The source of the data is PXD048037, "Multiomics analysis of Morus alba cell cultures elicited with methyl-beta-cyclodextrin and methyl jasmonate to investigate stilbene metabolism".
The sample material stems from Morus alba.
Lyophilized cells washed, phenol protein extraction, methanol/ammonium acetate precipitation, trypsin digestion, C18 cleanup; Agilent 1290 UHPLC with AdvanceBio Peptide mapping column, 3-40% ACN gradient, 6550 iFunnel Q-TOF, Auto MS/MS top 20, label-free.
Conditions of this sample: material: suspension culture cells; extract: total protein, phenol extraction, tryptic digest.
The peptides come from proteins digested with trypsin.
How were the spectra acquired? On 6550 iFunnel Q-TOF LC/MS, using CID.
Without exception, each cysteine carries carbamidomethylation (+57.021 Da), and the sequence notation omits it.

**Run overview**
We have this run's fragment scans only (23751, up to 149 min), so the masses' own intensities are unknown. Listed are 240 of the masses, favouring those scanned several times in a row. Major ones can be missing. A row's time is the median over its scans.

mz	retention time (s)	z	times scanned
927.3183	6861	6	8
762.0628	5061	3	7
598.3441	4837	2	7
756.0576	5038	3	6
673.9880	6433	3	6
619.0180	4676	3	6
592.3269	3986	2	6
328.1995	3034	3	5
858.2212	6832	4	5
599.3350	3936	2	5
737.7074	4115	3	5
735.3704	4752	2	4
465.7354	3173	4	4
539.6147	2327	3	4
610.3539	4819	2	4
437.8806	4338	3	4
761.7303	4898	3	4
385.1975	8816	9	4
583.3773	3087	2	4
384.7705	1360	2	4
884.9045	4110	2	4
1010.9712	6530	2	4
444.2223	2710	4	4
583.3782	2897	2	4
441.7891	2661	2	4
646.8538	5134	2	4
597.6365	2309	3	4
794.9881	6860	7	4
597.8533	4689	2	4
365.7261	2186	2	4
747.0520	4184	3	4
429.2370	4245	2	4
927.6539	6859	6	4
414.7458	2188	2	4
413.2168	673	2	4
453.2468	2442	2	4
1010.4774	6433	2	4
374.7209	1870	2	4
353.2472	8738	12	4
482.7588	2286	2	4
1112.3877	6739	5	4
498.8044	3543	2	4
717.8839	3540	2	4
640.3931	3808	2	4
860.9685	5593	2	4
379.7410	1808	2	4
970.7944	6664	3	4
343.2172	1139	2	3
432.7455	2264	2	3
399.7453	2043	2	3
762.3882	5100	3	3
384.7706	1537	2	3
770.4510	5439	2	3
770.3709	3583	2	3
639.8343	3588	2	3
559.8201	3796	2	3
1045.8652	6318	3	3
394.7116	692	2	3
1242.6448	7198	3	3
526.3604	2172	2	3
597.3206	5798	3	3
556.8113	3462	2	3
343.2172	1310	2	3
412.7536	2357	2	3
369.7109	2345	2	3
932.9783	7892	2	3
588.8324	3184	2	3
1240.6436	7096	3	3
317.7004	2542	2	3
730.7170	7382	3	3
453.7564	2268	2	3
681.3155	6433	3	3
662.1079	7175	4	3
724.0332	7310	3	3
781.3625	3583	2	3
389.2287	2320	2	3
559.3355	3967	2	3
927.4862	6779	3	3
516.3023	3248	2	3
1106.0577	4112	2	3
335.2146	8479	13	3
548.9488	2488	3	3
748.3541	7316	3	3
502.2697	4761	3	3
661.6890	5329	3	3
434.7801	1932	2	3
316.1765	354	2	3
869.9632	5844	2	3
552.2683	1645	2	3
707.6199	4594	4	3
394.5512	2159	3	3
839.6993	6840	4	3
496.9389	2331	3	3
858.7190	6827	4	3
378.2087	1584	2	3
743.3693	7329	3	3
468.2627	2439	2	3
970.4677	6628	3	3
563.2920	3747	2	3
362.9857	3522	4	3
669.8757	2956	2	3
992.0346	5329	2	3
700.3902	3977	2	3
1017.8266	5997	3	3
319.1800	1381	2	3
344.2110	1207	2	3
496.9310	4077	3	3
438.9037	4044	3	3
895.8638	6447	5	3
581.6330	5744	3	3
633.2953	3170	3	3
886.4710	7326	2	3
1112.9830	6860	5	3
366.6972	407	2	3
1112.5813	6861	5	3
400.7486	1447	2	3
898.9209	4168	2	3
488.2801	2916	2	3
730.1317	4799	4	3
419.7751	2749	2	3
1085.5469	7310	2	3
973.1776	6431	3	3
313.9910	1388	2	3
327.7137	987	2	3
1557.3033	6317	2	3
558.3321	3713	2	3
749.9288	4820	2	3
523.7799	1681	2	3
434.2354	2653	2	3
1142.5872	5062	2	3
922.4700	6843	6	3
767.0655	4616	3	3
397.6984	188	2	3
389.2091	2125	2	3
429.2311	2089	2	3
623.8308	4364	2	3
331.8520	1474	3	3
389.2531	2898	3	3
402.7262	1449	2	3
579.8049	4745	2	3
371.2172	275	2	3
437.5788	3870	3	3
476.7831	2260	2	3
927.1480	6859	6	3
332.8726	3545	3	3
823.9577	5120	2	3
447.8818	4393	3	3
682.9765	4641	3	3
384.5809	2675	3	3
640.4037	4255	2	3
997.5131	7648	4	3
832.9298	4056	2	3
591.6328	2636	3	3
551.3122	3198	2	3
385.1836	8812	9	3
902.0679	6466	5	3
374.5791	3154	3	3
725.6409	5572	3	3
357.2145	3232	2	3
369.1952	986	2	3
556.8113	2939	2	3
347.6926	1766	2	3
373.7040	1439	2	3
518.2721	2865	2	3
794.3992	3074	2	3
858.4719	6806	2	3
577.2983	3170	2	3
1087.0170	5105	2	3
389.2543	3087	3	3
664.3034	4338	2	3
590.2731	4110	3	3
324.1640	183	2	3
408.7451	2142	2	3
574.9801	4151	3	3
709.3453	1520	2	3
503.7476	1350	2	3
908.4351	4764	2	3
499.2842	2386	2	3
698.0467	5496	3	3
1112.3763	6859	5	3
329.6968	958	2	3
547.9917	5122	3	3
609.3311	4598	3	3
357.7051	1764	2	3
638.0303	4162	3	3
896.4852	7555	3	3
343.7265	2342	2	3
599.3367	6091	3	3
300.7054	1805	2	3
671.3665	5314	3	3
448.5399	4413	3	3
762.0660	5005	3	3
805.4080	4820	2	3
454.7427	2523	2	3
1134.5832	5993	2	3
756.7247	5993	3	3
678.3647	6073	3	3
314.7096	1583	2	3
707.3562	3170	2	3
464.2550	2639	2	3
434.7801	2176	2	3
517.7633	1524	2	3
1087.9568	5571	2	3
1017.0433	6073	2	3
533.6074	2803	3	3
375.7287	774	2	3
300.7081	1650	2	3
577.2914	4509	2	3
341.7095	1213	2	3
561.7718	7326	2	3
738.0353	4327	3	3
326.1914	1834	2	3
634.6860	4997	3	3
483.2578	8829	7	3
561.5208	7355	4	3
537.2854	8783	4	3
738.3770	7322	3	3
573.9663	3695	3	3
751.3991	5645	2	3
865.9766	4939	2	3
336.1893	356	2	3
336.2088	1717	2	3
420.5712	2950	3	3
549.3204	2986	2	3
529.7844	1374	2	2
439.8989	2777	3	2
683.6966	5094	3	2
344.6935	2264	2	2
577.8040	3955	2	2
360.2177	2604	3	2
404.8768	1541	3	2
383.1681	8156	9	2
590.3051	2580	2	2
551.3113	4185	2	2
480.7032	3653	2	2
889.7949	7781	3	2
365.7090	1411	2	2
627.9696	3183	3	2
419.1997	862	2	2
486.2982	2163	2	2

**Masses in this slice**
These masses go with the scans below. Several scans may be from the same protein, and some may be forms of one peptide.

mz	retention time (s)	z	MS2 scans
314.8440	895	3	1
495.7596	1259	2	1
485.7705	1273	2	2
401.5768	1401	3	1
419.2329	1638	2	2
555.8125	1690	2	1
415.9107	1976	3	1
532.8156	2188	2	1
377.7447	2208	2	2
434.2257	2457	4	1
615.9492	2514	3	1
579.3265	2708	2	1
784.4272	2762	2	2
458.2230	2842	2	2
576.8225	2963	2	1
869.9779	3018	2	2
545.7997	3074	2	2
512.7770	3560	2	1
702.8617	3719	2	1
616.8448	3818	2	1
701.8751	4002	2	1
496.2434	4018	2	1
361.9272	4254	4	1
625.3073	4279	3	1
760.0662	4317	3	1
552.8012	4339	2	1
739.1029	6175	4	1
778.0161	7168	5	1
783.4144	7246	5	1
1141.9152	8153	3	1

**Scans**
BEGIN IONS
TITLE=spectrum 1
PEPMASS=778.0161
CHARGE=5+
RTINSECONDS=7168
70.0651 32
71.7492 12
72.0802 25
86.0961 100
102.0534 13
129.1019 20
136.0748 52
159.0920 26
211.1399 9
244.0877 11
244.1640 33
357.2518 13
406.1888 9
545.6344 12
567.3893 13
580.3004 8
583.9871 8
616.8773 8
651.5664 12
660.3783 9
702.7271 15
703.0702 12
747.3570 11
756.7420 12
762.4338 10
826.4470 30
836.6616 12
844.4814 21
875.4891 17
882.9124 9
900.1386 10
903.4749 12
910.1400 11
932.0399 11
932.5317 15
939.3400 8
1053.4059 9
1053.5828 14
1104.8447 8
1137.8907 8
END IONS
First choice: VPVLVHHDKPLAESQVILEYIDETWENYPILPK with an M+1 precursor
Est. probability: 60%
Not ruled out: VPVLVHHDKPLAESQ(deam)VILEYIDETWENYPILPK (20%)
Deamidation and a 13C precursor both add about 1 Da.
Protein: glutathione transferase (L484_023664, W9RGX0, Morus notabilis), if the peptide is right
Marked peaks for the leading candidate: immonium P (70.0651); immonium V (72.0802); immonium L/I (86.0961); immonium E (102.0534); y(1)-18 (129.1019); immonium Y (136.0748); immonium W (159.0920); y(2) (244.1640); y(3) (357.2518); y(5) (567.3893); y(9)(2+) (580.3004); b(16)(3+) (583.9871); b(20)(3+) (756.7420); y(7) (844.4814); b(16)(2+) (875.4891); b(17)(2+) (932.0399)

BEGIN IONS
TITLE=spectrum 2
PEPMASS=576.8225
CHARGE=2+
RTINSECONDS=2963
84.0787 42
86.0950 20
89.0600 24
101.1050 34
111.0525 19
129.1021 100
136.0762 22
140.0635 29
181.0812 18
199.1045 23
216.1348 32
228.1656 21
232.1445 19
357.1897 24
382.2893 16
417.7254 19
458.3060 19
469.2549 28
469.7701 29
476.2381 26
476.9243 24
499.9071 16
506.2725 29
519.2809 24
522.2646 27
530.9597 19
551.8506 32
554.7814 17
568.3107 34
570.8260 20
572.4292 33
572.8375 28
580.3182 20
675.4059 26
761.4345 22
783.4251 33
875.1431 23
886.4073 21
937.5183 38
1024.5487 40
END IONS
First choice: KSPLFSQFAK
Est. probability: 90%
Protein: ATP synthase subunit O (L484_012522, W9QMG5, Morus notabilis)
Marked peaks: immonium L/I (86.0950); y(1)-18 (129.1021); b(2)-17 (199.1045); b(2) (216.1348); y(8)(2+) (469.2549); prec-17(2+) (568.3107); y(5) (580.3182); y(8) (937.5183); y(9) (1024.5487)

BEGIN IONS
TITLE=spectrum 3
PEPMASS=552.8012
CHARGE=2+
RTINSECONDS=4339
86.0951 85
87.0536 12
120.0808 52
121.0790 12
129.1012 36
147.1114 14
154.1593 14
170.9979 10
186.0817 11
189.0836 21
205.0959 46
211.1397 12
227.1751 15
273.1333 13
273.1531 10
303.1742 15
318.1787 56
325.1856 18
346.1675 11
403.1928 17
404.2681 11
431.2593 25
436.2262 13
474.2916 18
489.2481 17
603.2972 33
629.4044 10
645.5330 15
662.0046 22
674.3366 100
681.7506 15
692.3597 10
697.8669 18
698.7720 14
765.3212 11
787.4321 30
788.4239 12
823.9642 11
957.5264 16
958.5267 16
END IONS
First choice: FGLLANWQR
Est. probability: 99%
Protein: Ubiquitin-conjugating enzyme E2 variant 1C (L484_018853, W9S0B5, Morus notabilis)
Marked peaks: immonium L/I (86.0951); immonium N (87.0536); immonium F (120.0808); b(2) (205.0959); internal LL (227.1751); y(2) (303.1742); b(3) (318.1787); b(4) (431.2593); y(3) (489.2481); y(4) (603.2972); y(5) (674.3366); y(6) (787.4321); y(8) (957.5264); y(8) isotope (958.5267)

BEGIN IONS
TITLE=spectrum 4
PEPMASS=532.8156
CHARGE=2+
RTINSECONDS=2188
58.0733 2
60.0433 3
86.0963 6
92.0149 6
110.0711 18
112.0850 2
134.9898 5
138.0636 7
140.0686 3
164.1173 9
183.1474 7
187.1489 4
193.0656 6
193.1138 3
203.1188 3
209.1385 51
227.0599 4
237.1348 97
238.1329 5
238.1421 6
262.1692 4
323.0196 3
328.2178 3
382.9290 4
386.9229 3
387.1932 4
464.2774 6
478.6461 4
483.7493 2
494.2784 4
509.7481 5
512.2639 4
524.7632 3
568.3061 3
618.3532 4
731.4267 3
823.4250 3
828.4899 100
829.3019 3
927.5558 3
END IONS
First choice: HVPISLAGTR(me)
Est. probability: 30%
Protein: 4-hydroxy-4-methyl-2-oxoglutarate aldolase (L484_015139, W9SHH1, Morus notabilis), if the peptide is right
Marked peaks: immonium S (60.0433); immonium L/I (86.0963); immonium H (110.0711); a(2) (209.1385); b(2) (237.1348); y(9)(2+) (464.2774); y(6) (618.3532); y(7) (731.4267); y(8) (828.4899); y(9) (927.5558)

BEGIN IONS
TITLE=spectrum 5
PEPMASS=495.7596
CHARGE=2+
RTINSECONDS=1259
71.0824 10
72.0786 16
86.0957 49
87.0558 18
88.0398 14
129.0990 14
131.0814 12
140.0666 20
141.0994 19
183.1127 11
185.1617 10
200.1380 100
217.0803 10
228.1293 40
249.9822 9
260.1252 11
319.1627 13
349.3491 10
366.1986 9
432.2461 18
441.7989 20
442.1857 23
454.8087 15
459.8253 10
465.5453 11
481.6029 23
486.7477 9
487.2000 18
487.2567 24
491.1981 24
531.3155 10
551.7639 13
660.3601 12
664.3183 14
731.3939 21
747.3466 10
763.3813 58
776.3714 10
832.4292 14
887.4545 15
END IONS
First choice: SATAEVIDGK
Est. probability: 99%
Protein: Bifunctional protein FolD (L484_006559, W9RX84, Morus notabilis)
Marked peaks: immonium L/I (86.0957); immonium D (88.0398); a(2) (131.0814); b(3) (260.1252); y(3) (319.1627); y(7)(2+) (366.1986); y(4) (432.2461); prec-18(2+) (486.7477); y(5) (531.3155); y(6) (660.3601); y(7) (731.3939)

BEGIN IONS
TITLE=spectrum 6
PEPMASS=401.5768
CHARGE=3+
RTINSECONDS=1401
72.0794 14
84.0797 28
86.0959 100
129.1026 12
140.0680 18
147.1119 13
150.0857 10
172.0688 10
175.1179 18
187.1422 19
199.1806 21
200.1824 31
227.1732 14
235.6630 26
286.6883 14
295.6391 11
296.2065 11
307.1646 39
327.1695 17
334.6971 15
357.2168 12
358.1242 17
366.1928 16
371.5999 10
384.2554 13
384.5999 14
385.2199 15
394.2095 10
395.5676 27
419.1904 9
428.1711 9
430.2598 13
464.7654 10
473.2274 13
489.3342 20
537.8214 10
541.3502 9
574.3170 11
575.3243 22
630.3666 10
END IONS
First choice: LRDIDTITKK
Est. probability: 95%
Protein: ATP synthase subunit O (L484_012522, W9QMG5, Morus notabilis)
Marked peaks: immonium K-17 (84.0797); immonium L/I (86.0959); y(1)-18 (129.1026); y(1) (147.1119); y(5)-18(2+) (286.6883); b(5)(2+) (307.1646); a(3) (357.2168); b(3) (385.2199); prec-18(3+) (395.5676); b(8)(2+) (464.7654); y(4) (489.3342)

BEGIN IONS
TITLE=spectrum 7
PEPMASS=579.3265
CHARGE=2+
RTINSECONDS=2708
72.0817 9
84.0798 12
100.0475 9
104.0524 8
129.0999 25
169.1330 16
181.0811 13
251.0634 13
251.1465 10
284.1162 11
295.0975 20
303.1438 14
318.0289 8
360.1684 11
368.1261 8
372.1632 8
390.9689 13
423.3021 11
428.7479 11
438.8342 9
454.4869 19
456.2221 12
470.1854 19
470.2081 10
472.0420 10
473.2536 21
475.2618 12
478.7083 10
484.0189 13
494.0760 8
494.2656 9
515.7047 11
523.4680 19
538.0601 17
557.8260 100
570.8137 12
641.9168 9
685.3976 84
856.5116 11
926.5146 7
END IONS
First choice: LGMK(carb)PVTGVGR
Est. probability: 40%
Protein: Nascent polypeptide-associated complex subunit alpha-like protein 2 (L484_002597, W9RT39, Morus notabilis), if the peptide is right
Marked peaks: immonium V (72.0817); immonium M (104.0524); internal GMK(carb) (360.1684); y(8)(2+) (428.7479); b(4)-17 (456.2221); b(4) (473.2536); y(9)(2+) (494.2656); prec-17(2+) (570.8137); y(7) (685.3976); y(8) (856.5116); b(9) (926.5146)

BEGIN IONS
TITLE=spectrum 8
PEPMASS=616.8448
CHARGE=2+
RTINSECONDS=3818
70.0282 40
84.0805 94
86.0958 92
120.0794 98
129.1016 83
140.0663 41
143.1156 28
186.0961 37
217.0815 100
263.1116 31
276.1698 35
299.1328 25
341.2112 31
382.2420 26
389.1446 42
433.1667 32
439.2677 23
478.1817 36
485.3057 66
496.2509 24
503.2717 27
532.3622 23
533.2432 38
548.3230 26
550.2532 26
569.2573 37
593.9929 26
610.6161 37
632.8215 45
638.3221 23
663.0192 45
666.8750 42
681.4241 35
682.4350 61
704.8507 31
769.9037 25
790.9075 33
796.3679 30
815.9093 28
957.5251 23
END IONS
First choice: KFGLLANWQR
Est. probability: 60%
Protein: Ubiquitin-conjugating enzyme E2 variant 1C (L484_018853, W9S0B5, Morus notabilis), if the peptide is right
Marked peaks: immonium K-17 (84.0805); immonium L/I (86.0958); immonium F (120.0794); b(2) (276.1698); y(8) (957.5251)

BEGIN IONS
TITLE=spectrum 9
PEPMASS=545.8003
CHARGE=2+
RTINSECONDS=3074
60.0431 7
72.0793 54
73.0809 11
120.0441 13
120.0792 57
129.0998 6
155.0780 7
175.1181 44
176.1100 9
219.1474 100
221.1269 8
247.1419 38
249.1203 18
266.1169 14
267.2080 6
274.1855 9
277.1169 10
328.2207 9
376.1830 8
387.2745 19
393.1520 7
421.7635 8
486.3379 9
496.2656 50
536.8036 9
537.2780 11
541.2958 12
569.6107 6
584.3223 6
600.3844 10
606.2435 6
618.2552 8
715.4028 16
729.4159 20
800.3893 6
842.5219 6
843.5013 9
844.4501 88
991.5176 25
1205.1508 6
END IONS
First choice: VFEDNVLVR
Est. probability: 99%
Protein: 4-hydroxy-4-methyl-2-oxoglutarate aldolase (L484_015139, W9SHH1, Morus notabilis)
Marked peaks: immonium V (72.0793); immonium F (120.0792); y(1) (175.1181); a(2) (219.1474); b(2) (247.1419); internal FE-28 (249.1203); y(2) (274.1855); internal FE (277.1169); b(3) (376.1830); y(3) (387.2745); y(4) (486.3379); y(8)(2+) (496.2656); prec-18(2+) (536.8036); prec-17(2+) (537.2780); y(5) (600.3844); y(6) (715.4028); b(7)-17 (800.3893); y(7) (844.4501); y(8) (991.5176)

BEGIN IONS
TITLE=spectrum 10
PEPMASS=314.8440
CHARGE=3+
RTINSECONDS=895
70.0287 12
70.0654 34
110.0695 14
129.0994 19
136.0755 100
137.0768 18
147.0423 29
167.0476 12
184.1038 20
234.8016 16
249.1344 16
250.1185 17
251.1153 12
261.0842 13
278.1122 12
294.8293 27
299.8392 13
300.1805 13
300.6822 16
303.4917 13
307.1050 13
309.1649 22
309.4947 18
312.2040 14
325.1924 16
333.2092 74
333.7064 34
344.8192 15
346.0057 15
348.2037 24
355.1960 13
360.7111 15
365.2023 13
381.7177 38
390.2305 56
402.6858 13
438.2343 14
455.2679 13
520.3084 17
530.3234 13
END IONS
First choice: YNPIHKK(carb)
Est. probability: 60%
Not ruled out: YNPIHK(carb)K (15%)
These differ only in where the modification sits.
Protein: glutathione transferase (L484_023664, W9RGX0, Morus notabilis), if the peptide is right
Marked peaks for the leading candidate: immonium P (70.0654); immonium H (110.0695); immonium Y (136.0755); a(2) (250.1185); b(2)-17 (261.0842); b(2) (278.1122); prec-17(3+) (309.1649); y(5)(2+) (333.2092); internal PIH (348.2037); y(6)-17(2+) (381.7177); y(6)(2+) (390.2305); y(3) (455.2679)

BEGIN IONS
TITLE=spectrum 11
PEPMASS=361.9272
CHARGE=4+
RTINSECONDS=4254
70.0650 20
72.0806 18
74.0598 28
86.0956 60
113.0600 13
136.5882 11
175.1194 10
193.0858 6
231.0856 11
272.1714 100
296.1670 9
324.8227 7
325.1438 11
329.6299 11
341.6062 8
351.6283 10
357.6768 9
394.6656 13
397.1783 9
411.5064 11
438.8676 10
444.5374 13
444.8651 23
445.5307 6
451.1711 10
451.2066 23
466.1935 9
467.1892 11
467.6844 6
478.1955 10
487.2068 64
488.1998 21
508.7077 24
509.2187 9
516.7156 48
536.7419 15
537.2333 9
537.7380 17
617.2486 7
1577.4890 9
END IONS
First choice: no confident match

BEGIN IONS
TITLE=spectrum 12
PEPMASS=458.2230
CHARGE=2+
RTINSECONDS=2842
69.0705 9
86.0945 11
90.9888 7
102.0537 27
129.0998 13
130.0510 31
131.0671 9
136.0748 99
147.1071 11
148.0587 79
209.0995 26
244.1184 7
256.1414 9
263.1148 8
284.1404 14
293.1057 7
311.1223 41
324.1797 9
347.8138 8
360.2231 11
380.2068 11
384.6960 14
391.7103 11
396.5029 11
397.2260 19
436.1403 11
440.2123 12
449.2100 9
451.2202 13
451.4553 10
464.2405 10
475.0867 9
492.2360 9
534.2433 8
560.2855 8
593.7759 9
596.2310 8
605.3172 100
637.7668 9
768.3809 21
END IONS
First choice: AHPWIYE
Est. probability: 85%
Protein: Nucleoside diphosphate kinase (L484_001634, W9SL33, Morus notabilis)
Marked peaks: immonium L/I (86.0945); immonium E (102.0537); y(1)-18 (130.0510); immonium Y (136.0748); y(1) (148.0587); b(2) (209.0995); internal PW-28 (256.1414); internal PW (284.1404); y(2) (311.1223); b(6)(2+) (384.6960); prec-18(2+) (449.2100); a(4) (464.2405); b(4) (492.2360); internal PWIY (560.2855); b(5) (605.3172); b(6) (768.3809)

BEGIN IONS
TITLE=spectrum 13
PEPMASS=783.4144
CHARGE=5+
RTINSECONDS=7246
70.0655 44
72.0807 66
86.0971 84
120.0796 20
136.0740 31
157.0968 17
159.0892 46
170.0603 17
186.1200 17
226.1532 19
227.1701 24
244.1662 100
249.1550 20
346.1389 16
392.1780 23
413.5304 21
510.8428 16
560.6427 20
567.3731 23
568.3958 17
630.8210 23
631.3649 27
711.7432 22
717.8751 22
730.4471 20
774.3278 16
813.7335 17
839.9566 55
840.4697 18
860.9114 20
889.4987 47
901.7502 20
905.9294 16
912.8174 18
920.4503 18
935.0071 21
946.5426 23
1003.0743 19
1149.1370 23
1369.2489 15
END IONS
First choice: VPVLVHHDKPLAES(fo)QVILEYIDETWENYPILPK
Est. probability: 20%
Not ruled out: (fo)-VPVLVHHDKPLAESQVILEYIDETWENYPILPK (10%)
These differ only in where the modification sits.
Protein: glutathione transferase (L484_023664, W9RGX0, Morus notabilis), if the peptide is right
Marked peaks for the leading candidate: immonium P (70.0655); immonium V (72.0807); immonium L/I (86.0971); immonium Y (136.0740); immonium W (159.0892); y(2)-18 (226.1532); y(2) (244.1662); y(6) (730.4471); b(15)(2+) (839.9566); b(16)(2+) (889.4987)

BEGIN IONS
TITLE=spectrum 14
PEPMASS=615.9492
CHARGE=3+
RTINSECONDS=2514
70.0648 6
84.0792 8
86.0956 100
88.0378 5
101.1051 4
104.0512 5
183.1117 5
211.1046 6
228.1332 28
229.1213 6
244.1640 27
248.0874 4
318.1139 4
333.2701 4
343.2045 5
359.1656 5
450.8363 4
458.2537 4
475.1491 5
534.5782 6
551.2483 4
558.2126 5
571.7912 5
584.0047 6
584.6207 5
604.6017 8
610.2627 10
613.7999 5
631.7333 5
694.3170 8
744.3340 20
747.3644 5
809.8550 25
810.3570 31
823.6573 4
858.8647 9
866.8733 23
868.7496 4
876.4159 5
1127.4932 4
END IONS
First choice: INMTCVNHESGMVEPK
Est. probability: 99%
Protein: Ubiquitin-conjugating enzyme E2 variant 1C (L484_018853, W9S0B5, Morus notabilis)
Marked peaks: immonium P (70.0648); immonium K-17 (84.0792); immonium L/I (86.0956); immonium M (104.0512); b(2)-17 (211.1046); b(2) (228.1332); y(2) (244.1640); prec-17(3+) (610.2627); y(11)(2+) (613.7999); y(13)(2+) (744.3340); y(7) (747.3644); y(14)(2+) (809.8550); y(14)(2+) isotope (810.3570); y(15)(2+) (866.8733); y(8) (876.4159); y(10) (1127.4932)

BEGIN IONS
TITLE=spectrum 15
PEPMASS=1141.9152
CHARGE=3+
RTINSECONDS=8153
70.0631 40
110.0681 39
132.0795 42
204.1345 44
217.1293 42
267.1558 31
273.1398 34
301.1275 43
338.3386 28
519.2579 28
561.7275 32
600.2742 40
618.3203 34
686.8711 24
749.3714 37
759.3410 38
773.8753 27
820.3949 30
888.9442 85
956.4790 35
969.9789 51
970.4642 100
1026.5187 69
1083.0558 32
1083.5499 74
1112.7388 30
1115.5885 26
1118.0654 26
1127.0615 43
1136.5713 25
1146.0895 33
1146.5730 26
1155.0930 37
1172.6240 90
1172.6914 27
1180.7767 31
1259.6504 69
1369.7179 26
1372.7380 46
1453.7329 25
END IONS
First choice: HYADLSAKPFFNGLVDYIISGPVVAMVWEGK
Est. probability: 90%
Protein: Nucleoside diphosphate kinase (L484_001634, W9SL33, Morus notabilis)
Marked peaks: immonium P (70.0631); y(2) (204.1345); a(2) (273.1398); b(2) (301.1275); y(4) (519.2579); b(5) (600.2742); y(5) (618.3203); y(13)(2+) (686.8711); y(6) (749.3714); y(7) (820.3949); b(17)(2+) (969.9789); b(18)(2+) (1026.5187); b(19)(2+) (1083.0558); b(19)(2+) isotope (1083.5499); y(10) (1115.5885); b(20)-17(2+) (1118.0654); b(21)-18(2+) (1146.0895); b(21)-17(2+) (1146.5730); b(21)(2+) (1155.0930); y(11) (1172.6240); y(12) (1259.6504); y(13) (1372.7380)

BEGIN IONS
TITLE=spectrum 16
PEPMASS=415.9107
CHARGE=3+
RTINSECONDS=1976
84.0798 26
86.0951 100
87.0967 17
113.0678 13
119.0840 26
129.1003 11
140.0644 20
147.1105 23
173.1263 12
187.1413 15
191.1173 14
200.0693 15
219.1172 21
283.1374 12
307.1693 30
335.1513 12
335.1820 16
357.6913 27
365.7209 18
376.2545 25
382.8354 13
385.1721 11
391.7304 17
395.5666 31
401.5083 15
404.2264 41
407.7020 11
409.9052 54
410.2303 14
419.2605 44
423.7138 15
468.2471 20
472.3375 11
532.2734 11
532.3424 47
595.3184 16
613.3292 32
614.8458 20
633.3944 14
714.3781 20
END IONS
First choice: LRDIDTITK(carb)K
Est. probability: 35%
Protein: ATP synthase subunit O (L484_012522, W9QMG5, Morus notabilis), if the peptide is right
Marked peaks: immonium K-17 (84.0798); immonium L/I (86.0951); y(1)-18 (129.1003); y(1) (147.1105); b(5)(2+) (307.1693); b(6)(2+) (357.6913); prec-18(3+) (409.9052); prec-17(3+) (410.2303); y(3) (419.2605); y(4) (532.3424); b(5)-18 (595.3184); b(5) (613.3292); y(5) (633.3944); b(6) (714.3781)

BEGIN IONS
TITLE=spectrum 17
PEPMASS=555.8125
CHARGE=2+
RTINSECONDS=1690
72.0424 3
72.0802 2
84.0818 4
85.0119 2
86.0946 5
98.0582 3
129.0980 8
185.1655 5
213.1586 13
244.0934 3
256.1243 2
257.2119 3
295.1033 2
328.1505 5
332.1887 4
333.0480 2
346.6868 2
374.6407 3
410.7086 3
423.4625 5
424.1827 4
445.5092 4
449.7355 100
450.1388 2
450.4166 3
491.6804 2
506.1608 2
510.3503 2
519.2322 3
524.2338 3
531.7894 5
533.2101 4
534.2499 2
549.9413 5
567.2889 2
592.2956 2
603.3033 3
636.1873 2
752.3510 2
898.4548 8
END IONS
First choice: LVPPTEAAANK
Est. probability: 75%
Protein: Ran-specific GTPase-activating protein 2 (L484_019435, W9S4T9, Morus notabilis), if the peptide is right
Marked peaks: immonium V (72.0802); immonium L/I (86.0946); a(2) (185.1655); b(2) (213.1586); y(3) (332.1887); y(9)(2+) (449.7355); y(6) (603.3033); y(9) (898.4548)

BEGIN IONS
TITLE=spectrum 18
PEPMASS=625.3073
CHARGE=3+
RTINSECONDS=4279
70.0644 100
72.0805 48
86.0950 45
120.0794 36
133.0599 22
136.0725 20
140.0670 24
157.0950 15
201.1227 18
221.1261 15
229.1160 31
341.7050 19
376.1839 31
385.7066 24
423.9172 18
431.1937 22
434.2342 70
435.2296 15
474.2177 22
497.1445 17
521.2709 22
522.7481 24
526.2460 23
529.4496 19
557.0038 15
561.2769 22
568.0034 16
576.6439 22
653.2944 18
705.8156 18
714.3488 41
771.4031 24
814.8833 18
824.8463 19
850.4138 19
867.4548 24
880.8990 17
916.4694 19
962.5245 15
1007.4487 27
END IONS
First choice: unknown

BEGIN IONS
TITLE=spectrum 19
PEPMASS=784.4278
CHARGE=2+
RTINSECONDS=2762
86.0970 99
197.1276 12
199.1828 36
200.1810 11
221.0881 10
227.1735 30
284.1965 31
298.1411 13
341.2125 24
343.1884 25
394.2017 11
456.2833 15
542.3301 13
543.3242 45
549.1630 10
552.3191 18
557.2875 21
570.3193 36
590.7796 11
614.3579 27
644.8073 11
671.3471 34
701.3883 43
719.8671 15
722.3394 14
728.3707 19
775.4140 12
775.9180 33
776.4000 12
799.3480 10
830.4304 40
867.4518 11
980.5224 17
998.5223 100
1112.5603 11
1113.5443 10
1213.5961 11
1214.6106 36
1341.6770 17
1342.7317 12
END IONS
First choice: IIGATNPAESAPGTIR
Est. probability: 99%
Protein: Nucleoside diphosphate kinase (L484_001634, W9SL33, Morus notabilis)
Marked peaks: immonium L/I (86.0970); a(2) (199.1828); b(2) (227.1735); b(3) (284.1965); b(5) (456.2833); a(6) (542.3301); y(5) (543.3242); b(6)-18 (552.3191); b(6) (570.3193); y(6) (614.3579); y(14)(2+) (671.3471); y(7) (701.3883); prec-18(2+) (775.4140); prec-17(2+) (775.9180); y(8) (830.4304); b(9) (867.4518); y(10)-18 (980.5224); y(10) (998.5223); y(11) (1112.5603); y(12) (1213.5961); y(14) (1341.6770)

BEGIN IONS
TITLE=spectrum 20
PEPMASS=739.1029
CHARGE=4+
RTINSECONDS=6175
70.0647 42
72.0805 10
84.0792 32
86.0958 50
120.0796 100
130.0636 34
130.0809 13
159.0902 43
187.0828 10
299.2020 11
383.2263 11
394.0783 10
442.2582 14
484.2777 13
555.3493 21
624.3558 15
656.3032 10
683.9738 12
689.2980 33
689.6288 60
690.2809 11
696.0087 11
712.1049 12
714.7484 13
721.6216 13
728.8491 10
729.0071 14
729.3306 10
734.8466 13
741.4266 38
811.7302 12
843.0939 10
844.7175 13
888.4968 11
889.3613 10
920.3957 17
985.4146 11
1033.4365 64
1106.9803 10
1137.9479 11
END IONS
First choice: KEIALWFPEGTVNWQSNAHPWIYE with a potassium ion in place of a proton (+37.956 Da) (unlocalised)
Est. probability: 40%
Protein: Nucleoside diphosphate kinase (L484_001634, W9SL33, Morus notabilis), if the peptide is right
Marked peaks: immonium P (70.0647); immonium V (72.0805); immonium L/I (86.0958); immonium F (120.0796); immonium W (159.0902); b(4) (442.2582); b(8)-18(2+) (484.2777); b(5) (555.3493); prec-17(4+) (734.8466); b(6) (741.4266); b(7) (888.4968); y(15)(2+) (920.3957); y(17)(2+) (1033.4365); y(18)(2+) (1106.9803)

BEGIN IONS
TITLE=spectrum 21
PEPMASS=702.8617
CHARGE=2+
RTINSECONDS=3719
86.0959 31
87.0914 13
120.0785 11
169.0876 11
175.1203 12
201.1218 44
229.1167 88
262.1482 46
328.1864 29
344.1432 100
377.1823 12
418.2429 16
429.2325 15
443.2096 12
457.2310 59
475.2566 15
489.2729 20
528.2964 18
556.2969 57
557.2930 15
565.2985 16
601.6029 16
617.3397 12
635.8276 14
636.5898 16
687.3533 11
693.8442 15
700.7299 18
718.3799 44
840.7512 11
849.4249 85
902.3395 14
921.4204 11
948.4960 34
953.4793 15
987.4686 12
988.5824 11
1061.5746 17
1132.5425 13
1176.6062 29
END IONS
First choice: DIDLVMTQAGVSR
Est. probability: 99%
Protein: Nascent polypeptide-associated complex subunit alpha-like protein 2 (L484_002597, W9RT39, Morus notabilis)
Marked peaks: immonium L/I (86.0959); y(1) (175.1203); a(2) (201.1218); b(2) (229.1167); y(2) (262.1482); internal DLV (328.1864); b(3) (344.1432); y(4) (418.2429); a(4) (429.2325); b(4) (457.2310); y(5) (489.2729); b(5) (556.2969); y(6) (617.3397); prec-18(2+) (693.8442); y(7) (718.3799); y(8) (849.4249); y(9) (948.4960); b(9) (987.4686); y(10) (1061.5746); y(11) (1176.6062)

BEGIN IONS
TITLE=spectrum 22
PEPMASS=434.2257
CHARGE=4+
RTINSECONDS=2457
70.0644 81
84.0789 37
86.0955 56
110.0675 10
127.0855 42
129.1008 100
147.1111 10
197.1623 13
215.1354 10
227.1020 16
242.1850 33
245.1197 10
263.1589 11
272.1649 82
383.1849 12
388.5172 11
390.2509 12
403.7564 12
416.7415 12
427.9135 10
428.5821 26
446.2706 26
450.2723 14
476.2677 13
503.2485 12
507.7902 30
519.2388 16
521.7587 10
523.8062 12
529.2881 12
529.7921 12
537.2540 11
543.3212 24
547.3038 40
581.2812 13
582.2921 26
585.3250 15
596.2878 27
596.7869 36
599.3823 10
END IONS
First choice: KIIGATNPAESAPGTIR + a calcium ion in place of two protons (+37.947 Da) (site open)
Est. probability: 40%
Protein: Nucleoside diphosphate kinase (L484_001634, W9SL33, Morus notabilis), if the peptide is right
Marked peaks: immonium P (70.0644); immonium L/I (86.0955); b(2) (242.1850); y(5)-18(2+) (263.1589); y(5)(2+) (272.1649); y(4) (446.2706); y(5) (543.3212); b(12)(2+) (596.2878); b(12)(2+) isotope (596.7869)

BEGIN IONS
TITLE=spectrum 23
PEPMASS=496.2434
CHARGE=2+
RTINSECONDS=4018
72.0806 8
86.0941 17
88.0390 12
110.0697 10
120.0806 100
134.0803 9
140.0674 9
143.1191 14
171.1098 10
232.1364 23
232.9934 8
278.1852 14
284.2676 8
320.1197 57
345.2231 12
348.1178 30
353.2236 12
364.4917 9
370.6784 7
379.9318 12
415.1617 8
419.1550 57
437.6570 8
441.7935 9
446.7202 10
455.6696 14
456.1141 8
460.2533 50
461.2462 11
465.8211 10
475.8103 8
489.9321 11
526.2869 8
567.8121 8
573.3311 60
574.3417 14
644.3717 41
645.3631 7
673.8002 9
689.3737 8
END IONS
First choice: (fo)-GDFAIDIGR
Est. probability: 85%
Protein: Nucleoside diphosphate kinase (L484_001634, W9SL33, Morus notabilis)
Marked peaks: immonium L/I (86.0941); immonium D (88.0390); immonium F (120.0806); y(2) (232.1364); a(3) (320.1197); y(3) (345.2231); b(3) (348.1178); b(4) (419.1550); y(4) (460.2533); y(5) (573.3311); y(6) (644.3717)

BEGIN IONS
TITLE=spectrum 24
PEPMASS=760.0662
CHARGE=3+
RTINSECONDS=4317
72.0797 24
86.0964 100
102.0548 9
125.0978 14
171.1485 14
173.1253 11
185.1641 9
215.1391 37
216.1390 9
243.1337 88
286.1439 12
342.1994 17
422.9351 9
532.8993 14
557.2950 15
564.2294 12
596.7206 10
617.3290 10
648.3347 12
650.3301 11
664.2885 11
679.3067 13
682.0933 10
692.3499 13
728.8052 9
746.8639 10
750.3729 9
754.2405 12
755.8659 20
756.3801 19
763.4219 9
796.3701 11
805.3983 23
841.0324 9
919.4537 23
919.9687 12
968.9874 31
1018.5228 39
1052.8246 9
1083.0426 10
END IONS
First choice: IEVVDLVSEGSSGDKLSSSTLR
Est. probability: 90%
Protein: pantetheine-phosphate adenylyltransferase (L484_014601, W9QYS2, Morus notabilis)
Marked peaks: immonium V (72.0797); immonium L/I (86.0964); immonium E (102.0548); a(2) (215.1391); b(2) (243.1337); b(3) (342.1994); y(15)-18(2+) (746.8639); y(15)(2+) (755.8659); y(7) (763.4219); y(16)(2+) (805.3983); y(18)(2+) (919.4537); y(19)(2+) (968.9874); y(20)(2+) (1018.5228); y(21)(2+) (1083.0426)

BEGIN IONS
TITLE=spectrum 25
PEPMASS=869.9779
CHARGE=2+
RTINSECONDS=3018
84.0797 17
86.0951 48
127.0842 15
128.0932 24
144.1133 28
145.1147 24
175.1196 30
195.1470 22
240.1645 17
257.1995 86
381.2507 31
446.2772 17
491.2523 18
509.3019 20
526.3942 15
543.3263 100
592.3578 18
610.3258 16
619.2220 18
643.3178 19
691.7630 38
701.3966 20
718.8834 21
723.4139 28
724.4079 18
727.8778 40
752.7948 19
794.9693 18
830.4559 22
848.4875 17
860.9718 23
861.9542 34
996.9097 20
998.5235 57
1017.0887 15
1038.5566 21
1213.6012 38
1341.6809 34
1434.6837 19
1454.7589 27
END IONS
Relative to scan 19, the neutral mass is about 171.10 Da heavier. Shared peaks include that scan's y(5), y(7), y(10), y(12) and y(14). Shifted by that mass: scan 19's b(9) to 1038.5566 (b(10) here).
First choice: K(carb)IIGATNPAESAPGTIR
Est. probability: 75%
Not ruled out: (carb)-KIIGATNPAESAPGTIR (10%)
These differ only in where the modification sits.
Protein: Nucleoside diphosphate kinase (L484_001634, W9SL33, Morus notabilis)
Marked peaks for the leading candidate: immonium L/I (86.0951); a(1) (144.1133); y(1) (175.1196); a(2) (257.1995); b(3)-17 (381.2507); y(4) (446.2772); y(10)-17(2+) (491.2523); b(5)-17 (509.3019); y(5) (543.3263); y(7) (701.3966); y(15)-18(2+) (718.8834); b(7)-18 (723.4139); b(7)-17 (724.4079); y(15)(2+) (727.8778); prec-18(2+) (860.9718); y(10) (998.5235); b(10) (1038.5566); y(12) (1213.6012); y(14) (1341.6809); y(15) (1454.7589)

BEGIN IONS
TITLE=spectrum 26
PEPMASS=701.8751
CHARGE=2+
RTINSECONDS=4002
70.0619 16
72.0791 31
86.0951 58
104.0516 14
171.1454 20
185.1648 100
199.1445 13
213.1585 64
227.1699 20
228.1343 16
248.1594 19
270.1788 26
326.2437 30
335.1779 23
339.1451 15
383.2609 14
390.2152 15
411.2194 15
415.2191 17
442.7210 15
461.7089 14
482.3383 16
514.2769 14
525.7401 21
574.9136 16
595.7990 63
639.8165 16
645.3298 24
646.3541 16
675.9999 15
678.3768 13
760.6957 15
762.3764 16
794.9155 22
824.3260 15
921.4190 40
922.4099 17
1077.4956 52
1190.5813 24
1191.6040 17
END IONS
First choice: IVIGVCDGPMLTK
Est. probability: 99%
Protein: pantetheine-phosphate adenylyltransferase (L484_014601, W9QYS2, Morus notabilis)
Marked peaks: immonium P (70.0619); immonium V (72.0791); immonium L/I (86.0951); immonium M (104.0516); a(2) (185.1648); b(2) (213.1585); y(2) (248.1594); internal VIG (270.1788); b(3) (326.2437); b(4) (383.2609); b(5) (482.3383); y(11)(2+) (595.7990); y(12)(2+) (645.3298); y(6) (646.3541); y(8) (921.4190); y(10) (1077.4956); y(11) (1190.5813)

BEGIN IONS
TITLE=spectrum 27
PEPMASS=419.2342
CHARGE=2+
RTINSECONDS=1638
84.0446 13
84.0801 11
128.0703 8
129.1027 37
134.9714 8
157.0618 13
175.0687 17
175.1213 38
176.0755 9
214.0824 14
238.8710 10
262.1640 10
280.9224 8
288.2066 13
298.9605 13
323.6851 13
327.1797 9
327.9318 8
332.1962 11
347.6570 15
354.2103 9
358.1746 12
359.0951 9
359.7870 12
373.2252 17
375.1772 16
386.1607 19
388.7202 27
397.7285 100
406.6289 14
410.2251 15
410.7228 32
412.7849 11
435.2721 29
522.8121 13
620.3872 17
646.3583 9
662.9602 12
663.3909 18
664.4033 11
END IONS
First choice: SSGK(carb)FLR
Est. probability: 85%
Protein: SHSP domain-containing protein (L484_006034, W9QP55, Morus notabilis)
Marked peaks: b(2)-18 (157.0618); b(2) (175.0687); y(1) (175.1213); b(3)-18 (214.0824); y(2) (288.2066); y(5)-17(2+) (323.6851); y(5)(2+) (332.1962); b(4)-17 (386.1607); prec-18(2+) (410.2251); prec-17(2+) (410.7228); y(3) (435.2721); y(5)-17 (646.3583); y(5) (663.3909)

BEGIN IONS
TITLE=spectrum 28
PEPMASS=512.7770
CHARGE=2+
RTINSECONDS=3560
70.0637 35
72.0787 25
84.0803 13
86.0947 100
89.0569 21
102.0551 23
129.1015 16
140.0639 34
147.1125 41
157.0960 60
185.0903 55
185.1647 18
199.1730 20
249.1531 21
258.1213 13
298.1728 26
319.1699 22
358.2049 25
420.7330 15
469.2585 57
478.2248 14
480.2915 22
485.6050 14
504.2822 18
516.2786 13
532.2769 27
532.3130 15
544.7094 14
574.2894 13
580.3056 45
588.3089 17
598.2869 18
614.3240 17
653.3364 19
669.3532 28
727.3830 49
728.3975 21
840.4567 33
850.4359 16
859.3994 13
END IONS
First choice: SPLFSQFAK
Est. probability: 99%
Protein: ATP synthase subunit O (L484_012522, W9QMG5, Morus notabilis)
Marked peaks: immonium P (70.0637); immonium K-17 (84.0803); immonium L/I (86.0947); y(1)-18 (129.1015); y(1) (147.1125); a(2) (157.0960); b(2) (185.0903); b(3) (298.1728); y(7)(2+) (420.7330); y(8)(2+) (469.2585); a(5) (504.2822); b(5) (532.2769); y(5) (580.3056); y(6) (727.3830); y(7) (840.4567)

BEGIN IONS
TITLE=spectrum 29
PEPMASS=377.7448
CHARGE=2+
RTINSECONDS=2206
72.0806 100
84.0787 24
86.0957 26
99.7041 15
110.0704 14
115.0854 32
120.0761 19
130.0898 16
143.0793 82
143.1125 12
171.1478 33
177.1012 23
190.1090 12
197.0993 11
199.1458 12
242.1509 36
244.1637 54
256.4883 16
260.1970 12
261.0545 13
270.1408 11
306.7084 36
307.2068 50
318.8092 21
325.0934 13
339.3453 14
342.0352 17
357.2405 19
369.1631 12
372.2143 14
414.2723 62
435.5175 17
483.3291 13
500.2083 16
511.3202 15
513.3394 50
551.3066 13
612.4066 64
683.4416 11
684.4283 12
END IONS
First choice: (carb)-VVVVAPK
Est. probability: 80%
Protein: S1 motif domain-containing protein (L484_025009, W9QKH6, Morus notabilis), if the peptide is right
Marked peaks: immonium V (72.0806); a(1) (115.0854); b(1) (143.0793); internal VV-28 (171.1478); internal VV (199.1458); b(2) (242.1509); y(2) (244.1637); y(6)(2+) (306.7084); y(4) (414.2723); a(5) (483.3291); b(5) (511.3202); y(5) (513.3394); y(6) (612.4066)

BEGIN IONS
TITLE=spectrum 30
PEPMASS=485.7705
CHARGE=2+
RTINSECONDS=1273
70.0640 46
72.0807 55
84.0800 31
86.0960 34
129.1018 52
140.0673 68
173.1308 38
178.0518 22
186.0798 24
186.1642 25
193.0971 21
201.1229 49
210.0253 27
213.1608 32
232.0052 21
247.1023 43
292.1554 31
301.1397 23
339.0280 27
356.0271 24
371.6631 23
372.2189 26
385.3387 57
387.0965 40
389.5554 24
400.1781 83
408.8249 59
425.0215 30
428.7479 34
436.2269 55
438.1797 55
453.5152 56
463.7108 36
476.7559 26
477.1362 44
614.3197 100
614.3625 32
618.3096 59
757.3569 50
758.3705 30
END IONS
First choice: unidentified

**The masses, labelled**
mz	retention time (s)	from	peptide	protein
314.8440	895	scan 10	YNPIHKK(carb) (uncertain)	glutathione transferase (W9RGX0), if the peptide is right
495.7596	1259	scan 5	SATAEVIDGK	Bifunctional protein FolD (W9RX84)
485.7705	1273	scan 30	no label	-
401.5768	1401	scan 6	LRDIDTITKK	ATP synthase subunit O (W9QMG5)
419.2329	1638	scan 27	SSGK(carb)FLR	SHSP domain-containing protein (W9QP55)
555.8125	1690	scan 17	LVPPTEAAANK (uncertain)	Ran-specific GTPase-activating protein 2 (W9S4T9), if the peptide is right
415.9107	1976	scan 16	LRDIDTITK(carb)K (only a guess)	ATP synthase subunit O (W9QMG5), if the peptide is right
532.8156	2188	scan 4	HVPISLAGTR(me) (only a guess)	4-hydroxy-4-methyl-2-oxoglutarate aldolase (W9SHH1), if the peptide is right
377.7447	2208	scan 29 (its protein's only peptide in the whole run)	(carb)-VVVVAPK (uncertain)	S1 motif domain-containing protein (W9QKH6), if the peptide is right (rests on one peptide)
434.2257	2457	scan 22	KIIGATNPAESAPGTIR with a calcium ion in place of two protons (+37.947 Da); the site is not settled (only a guess)	Nucleoside diphosphate kinase (W9SL33), if the peptide is right
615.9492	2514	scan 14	INMTCVNHESGMVEPK	Ubiquitin-conjugating enzyme E2 variant 1C (W9S0B5)
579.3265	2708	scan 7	LGMK(carb)PVTGVGR (only a guess)	Nascent polypeptide-associated complex subunit alpha-like protein 2 (W9RT39), if the peptide is right
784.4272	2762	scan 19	IIGATNPAESAPGTIR	Nucleoside diphosphate kinase (W9SL33)
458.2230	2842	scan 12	AHPWIYE	Nucleoside diphosphate kinase (W9SL33)
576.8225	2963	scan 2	KSPLFSQFAK	ATP synthase subunit O (W9QMG5)
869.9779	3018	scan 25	K(carb)IIGATNPAESAPGTIR (site uncertain)	Nucleoside diphosphate kinase (W9SL33)
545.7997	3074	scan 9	VFEDNVLVR	4-hydroxy-4-methyl-2-oxoglutarate aldolase (W9SHH1)
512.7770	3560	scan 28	SPLFSQFAK	ATP synthase subunit O (W9QMG5)
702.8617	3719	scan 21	DIDLVMTQAGVSR	Nascent polypeptide-associated complex subunit alpha-like protein 2 (W9RT39)
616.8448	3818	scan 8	KFGLLANWQR (uncertain)	Ubiquitin-conjugating enzyme E2 variant 1C (W9S0B5), if the peptide is right
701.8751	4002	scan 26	IVIGVCDGPMLTK	pantetheine-phosphate adenylyltransferase (W9QYS2)
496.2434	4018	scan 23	(fo)-GDFAIDIGR	Nucleoside diphosphate kinase (W9SL33)
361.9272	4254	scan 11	no label	-
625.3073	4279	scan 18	no label	-
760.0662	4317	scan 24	IEVVDLVSEGSSGDKLSSSTLR	pantetheine-phosphate adenylyltransferase (W9QYS2)
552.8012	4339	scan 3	FGLLANWQR	Ubiquitin-conjugating enzyme E2 variant 1C (W9S0B5)
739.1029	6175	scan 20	KEIALWFPEGTVNWQSNAHPWIYE with a potassium ion in place of a proton (+37.956 Da); the site is not settled (only a guess)	Nucleoside diphosphate kinase (W9SL33), if the peptide is right
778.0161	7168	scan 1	VPVLVHHDKPLAESQVILEYIDETWENYPILPK with an M+1 precursor (uncertain)	glutathione transferase (W9RGX0), if the peptide is right
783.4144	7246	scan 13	VPVLVHHDKPLAES(fo)QVILEYIDETWENYPILPK (only a guess)	glutathione transferase (W9RGX0), if the peptide is right
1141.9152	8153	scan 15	HYADLSAKPFFNGLVDYIISGPVVAMVWEGK	Nucleoside diphosphate kinase (W9SL33)

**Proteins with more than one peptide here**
- Scans 2, 6 and 28: 3 peptides of ATP synthase subunit O (L484_012522, W9QMG5, Morus notabilis). These scans cover residues 137-146 and 185-194 of its 285 residues. Scan 16 may belong here too.
- Scans 3 and 14: 2 peptides of Ubiquitin-conjugating enzyme E2 variant 1C (L484_018853, W9S0B5, Morus notabilis). These scans cover residues 116-131 and 133-141 of its 216 residues. Scan 8 may belong here too.
- Scans 12, 15, 19, 23 and 25: 5 peptides of Nucleoside diphosphate kinase (L484_001634, W9SL33, Morus notabilis). These scans cover residues 48-78, 86-111 and 142-148 of its 148 residues. Scans 20 and 22 may belong here too.
- Scans 24 and 26: 2 peptides of pantetheine-phosphate adenylyltransferase (L484_014601, W9QYS2, Morus notabilis). These scans cover residues 50-62 and 140-161 of its 487 residues.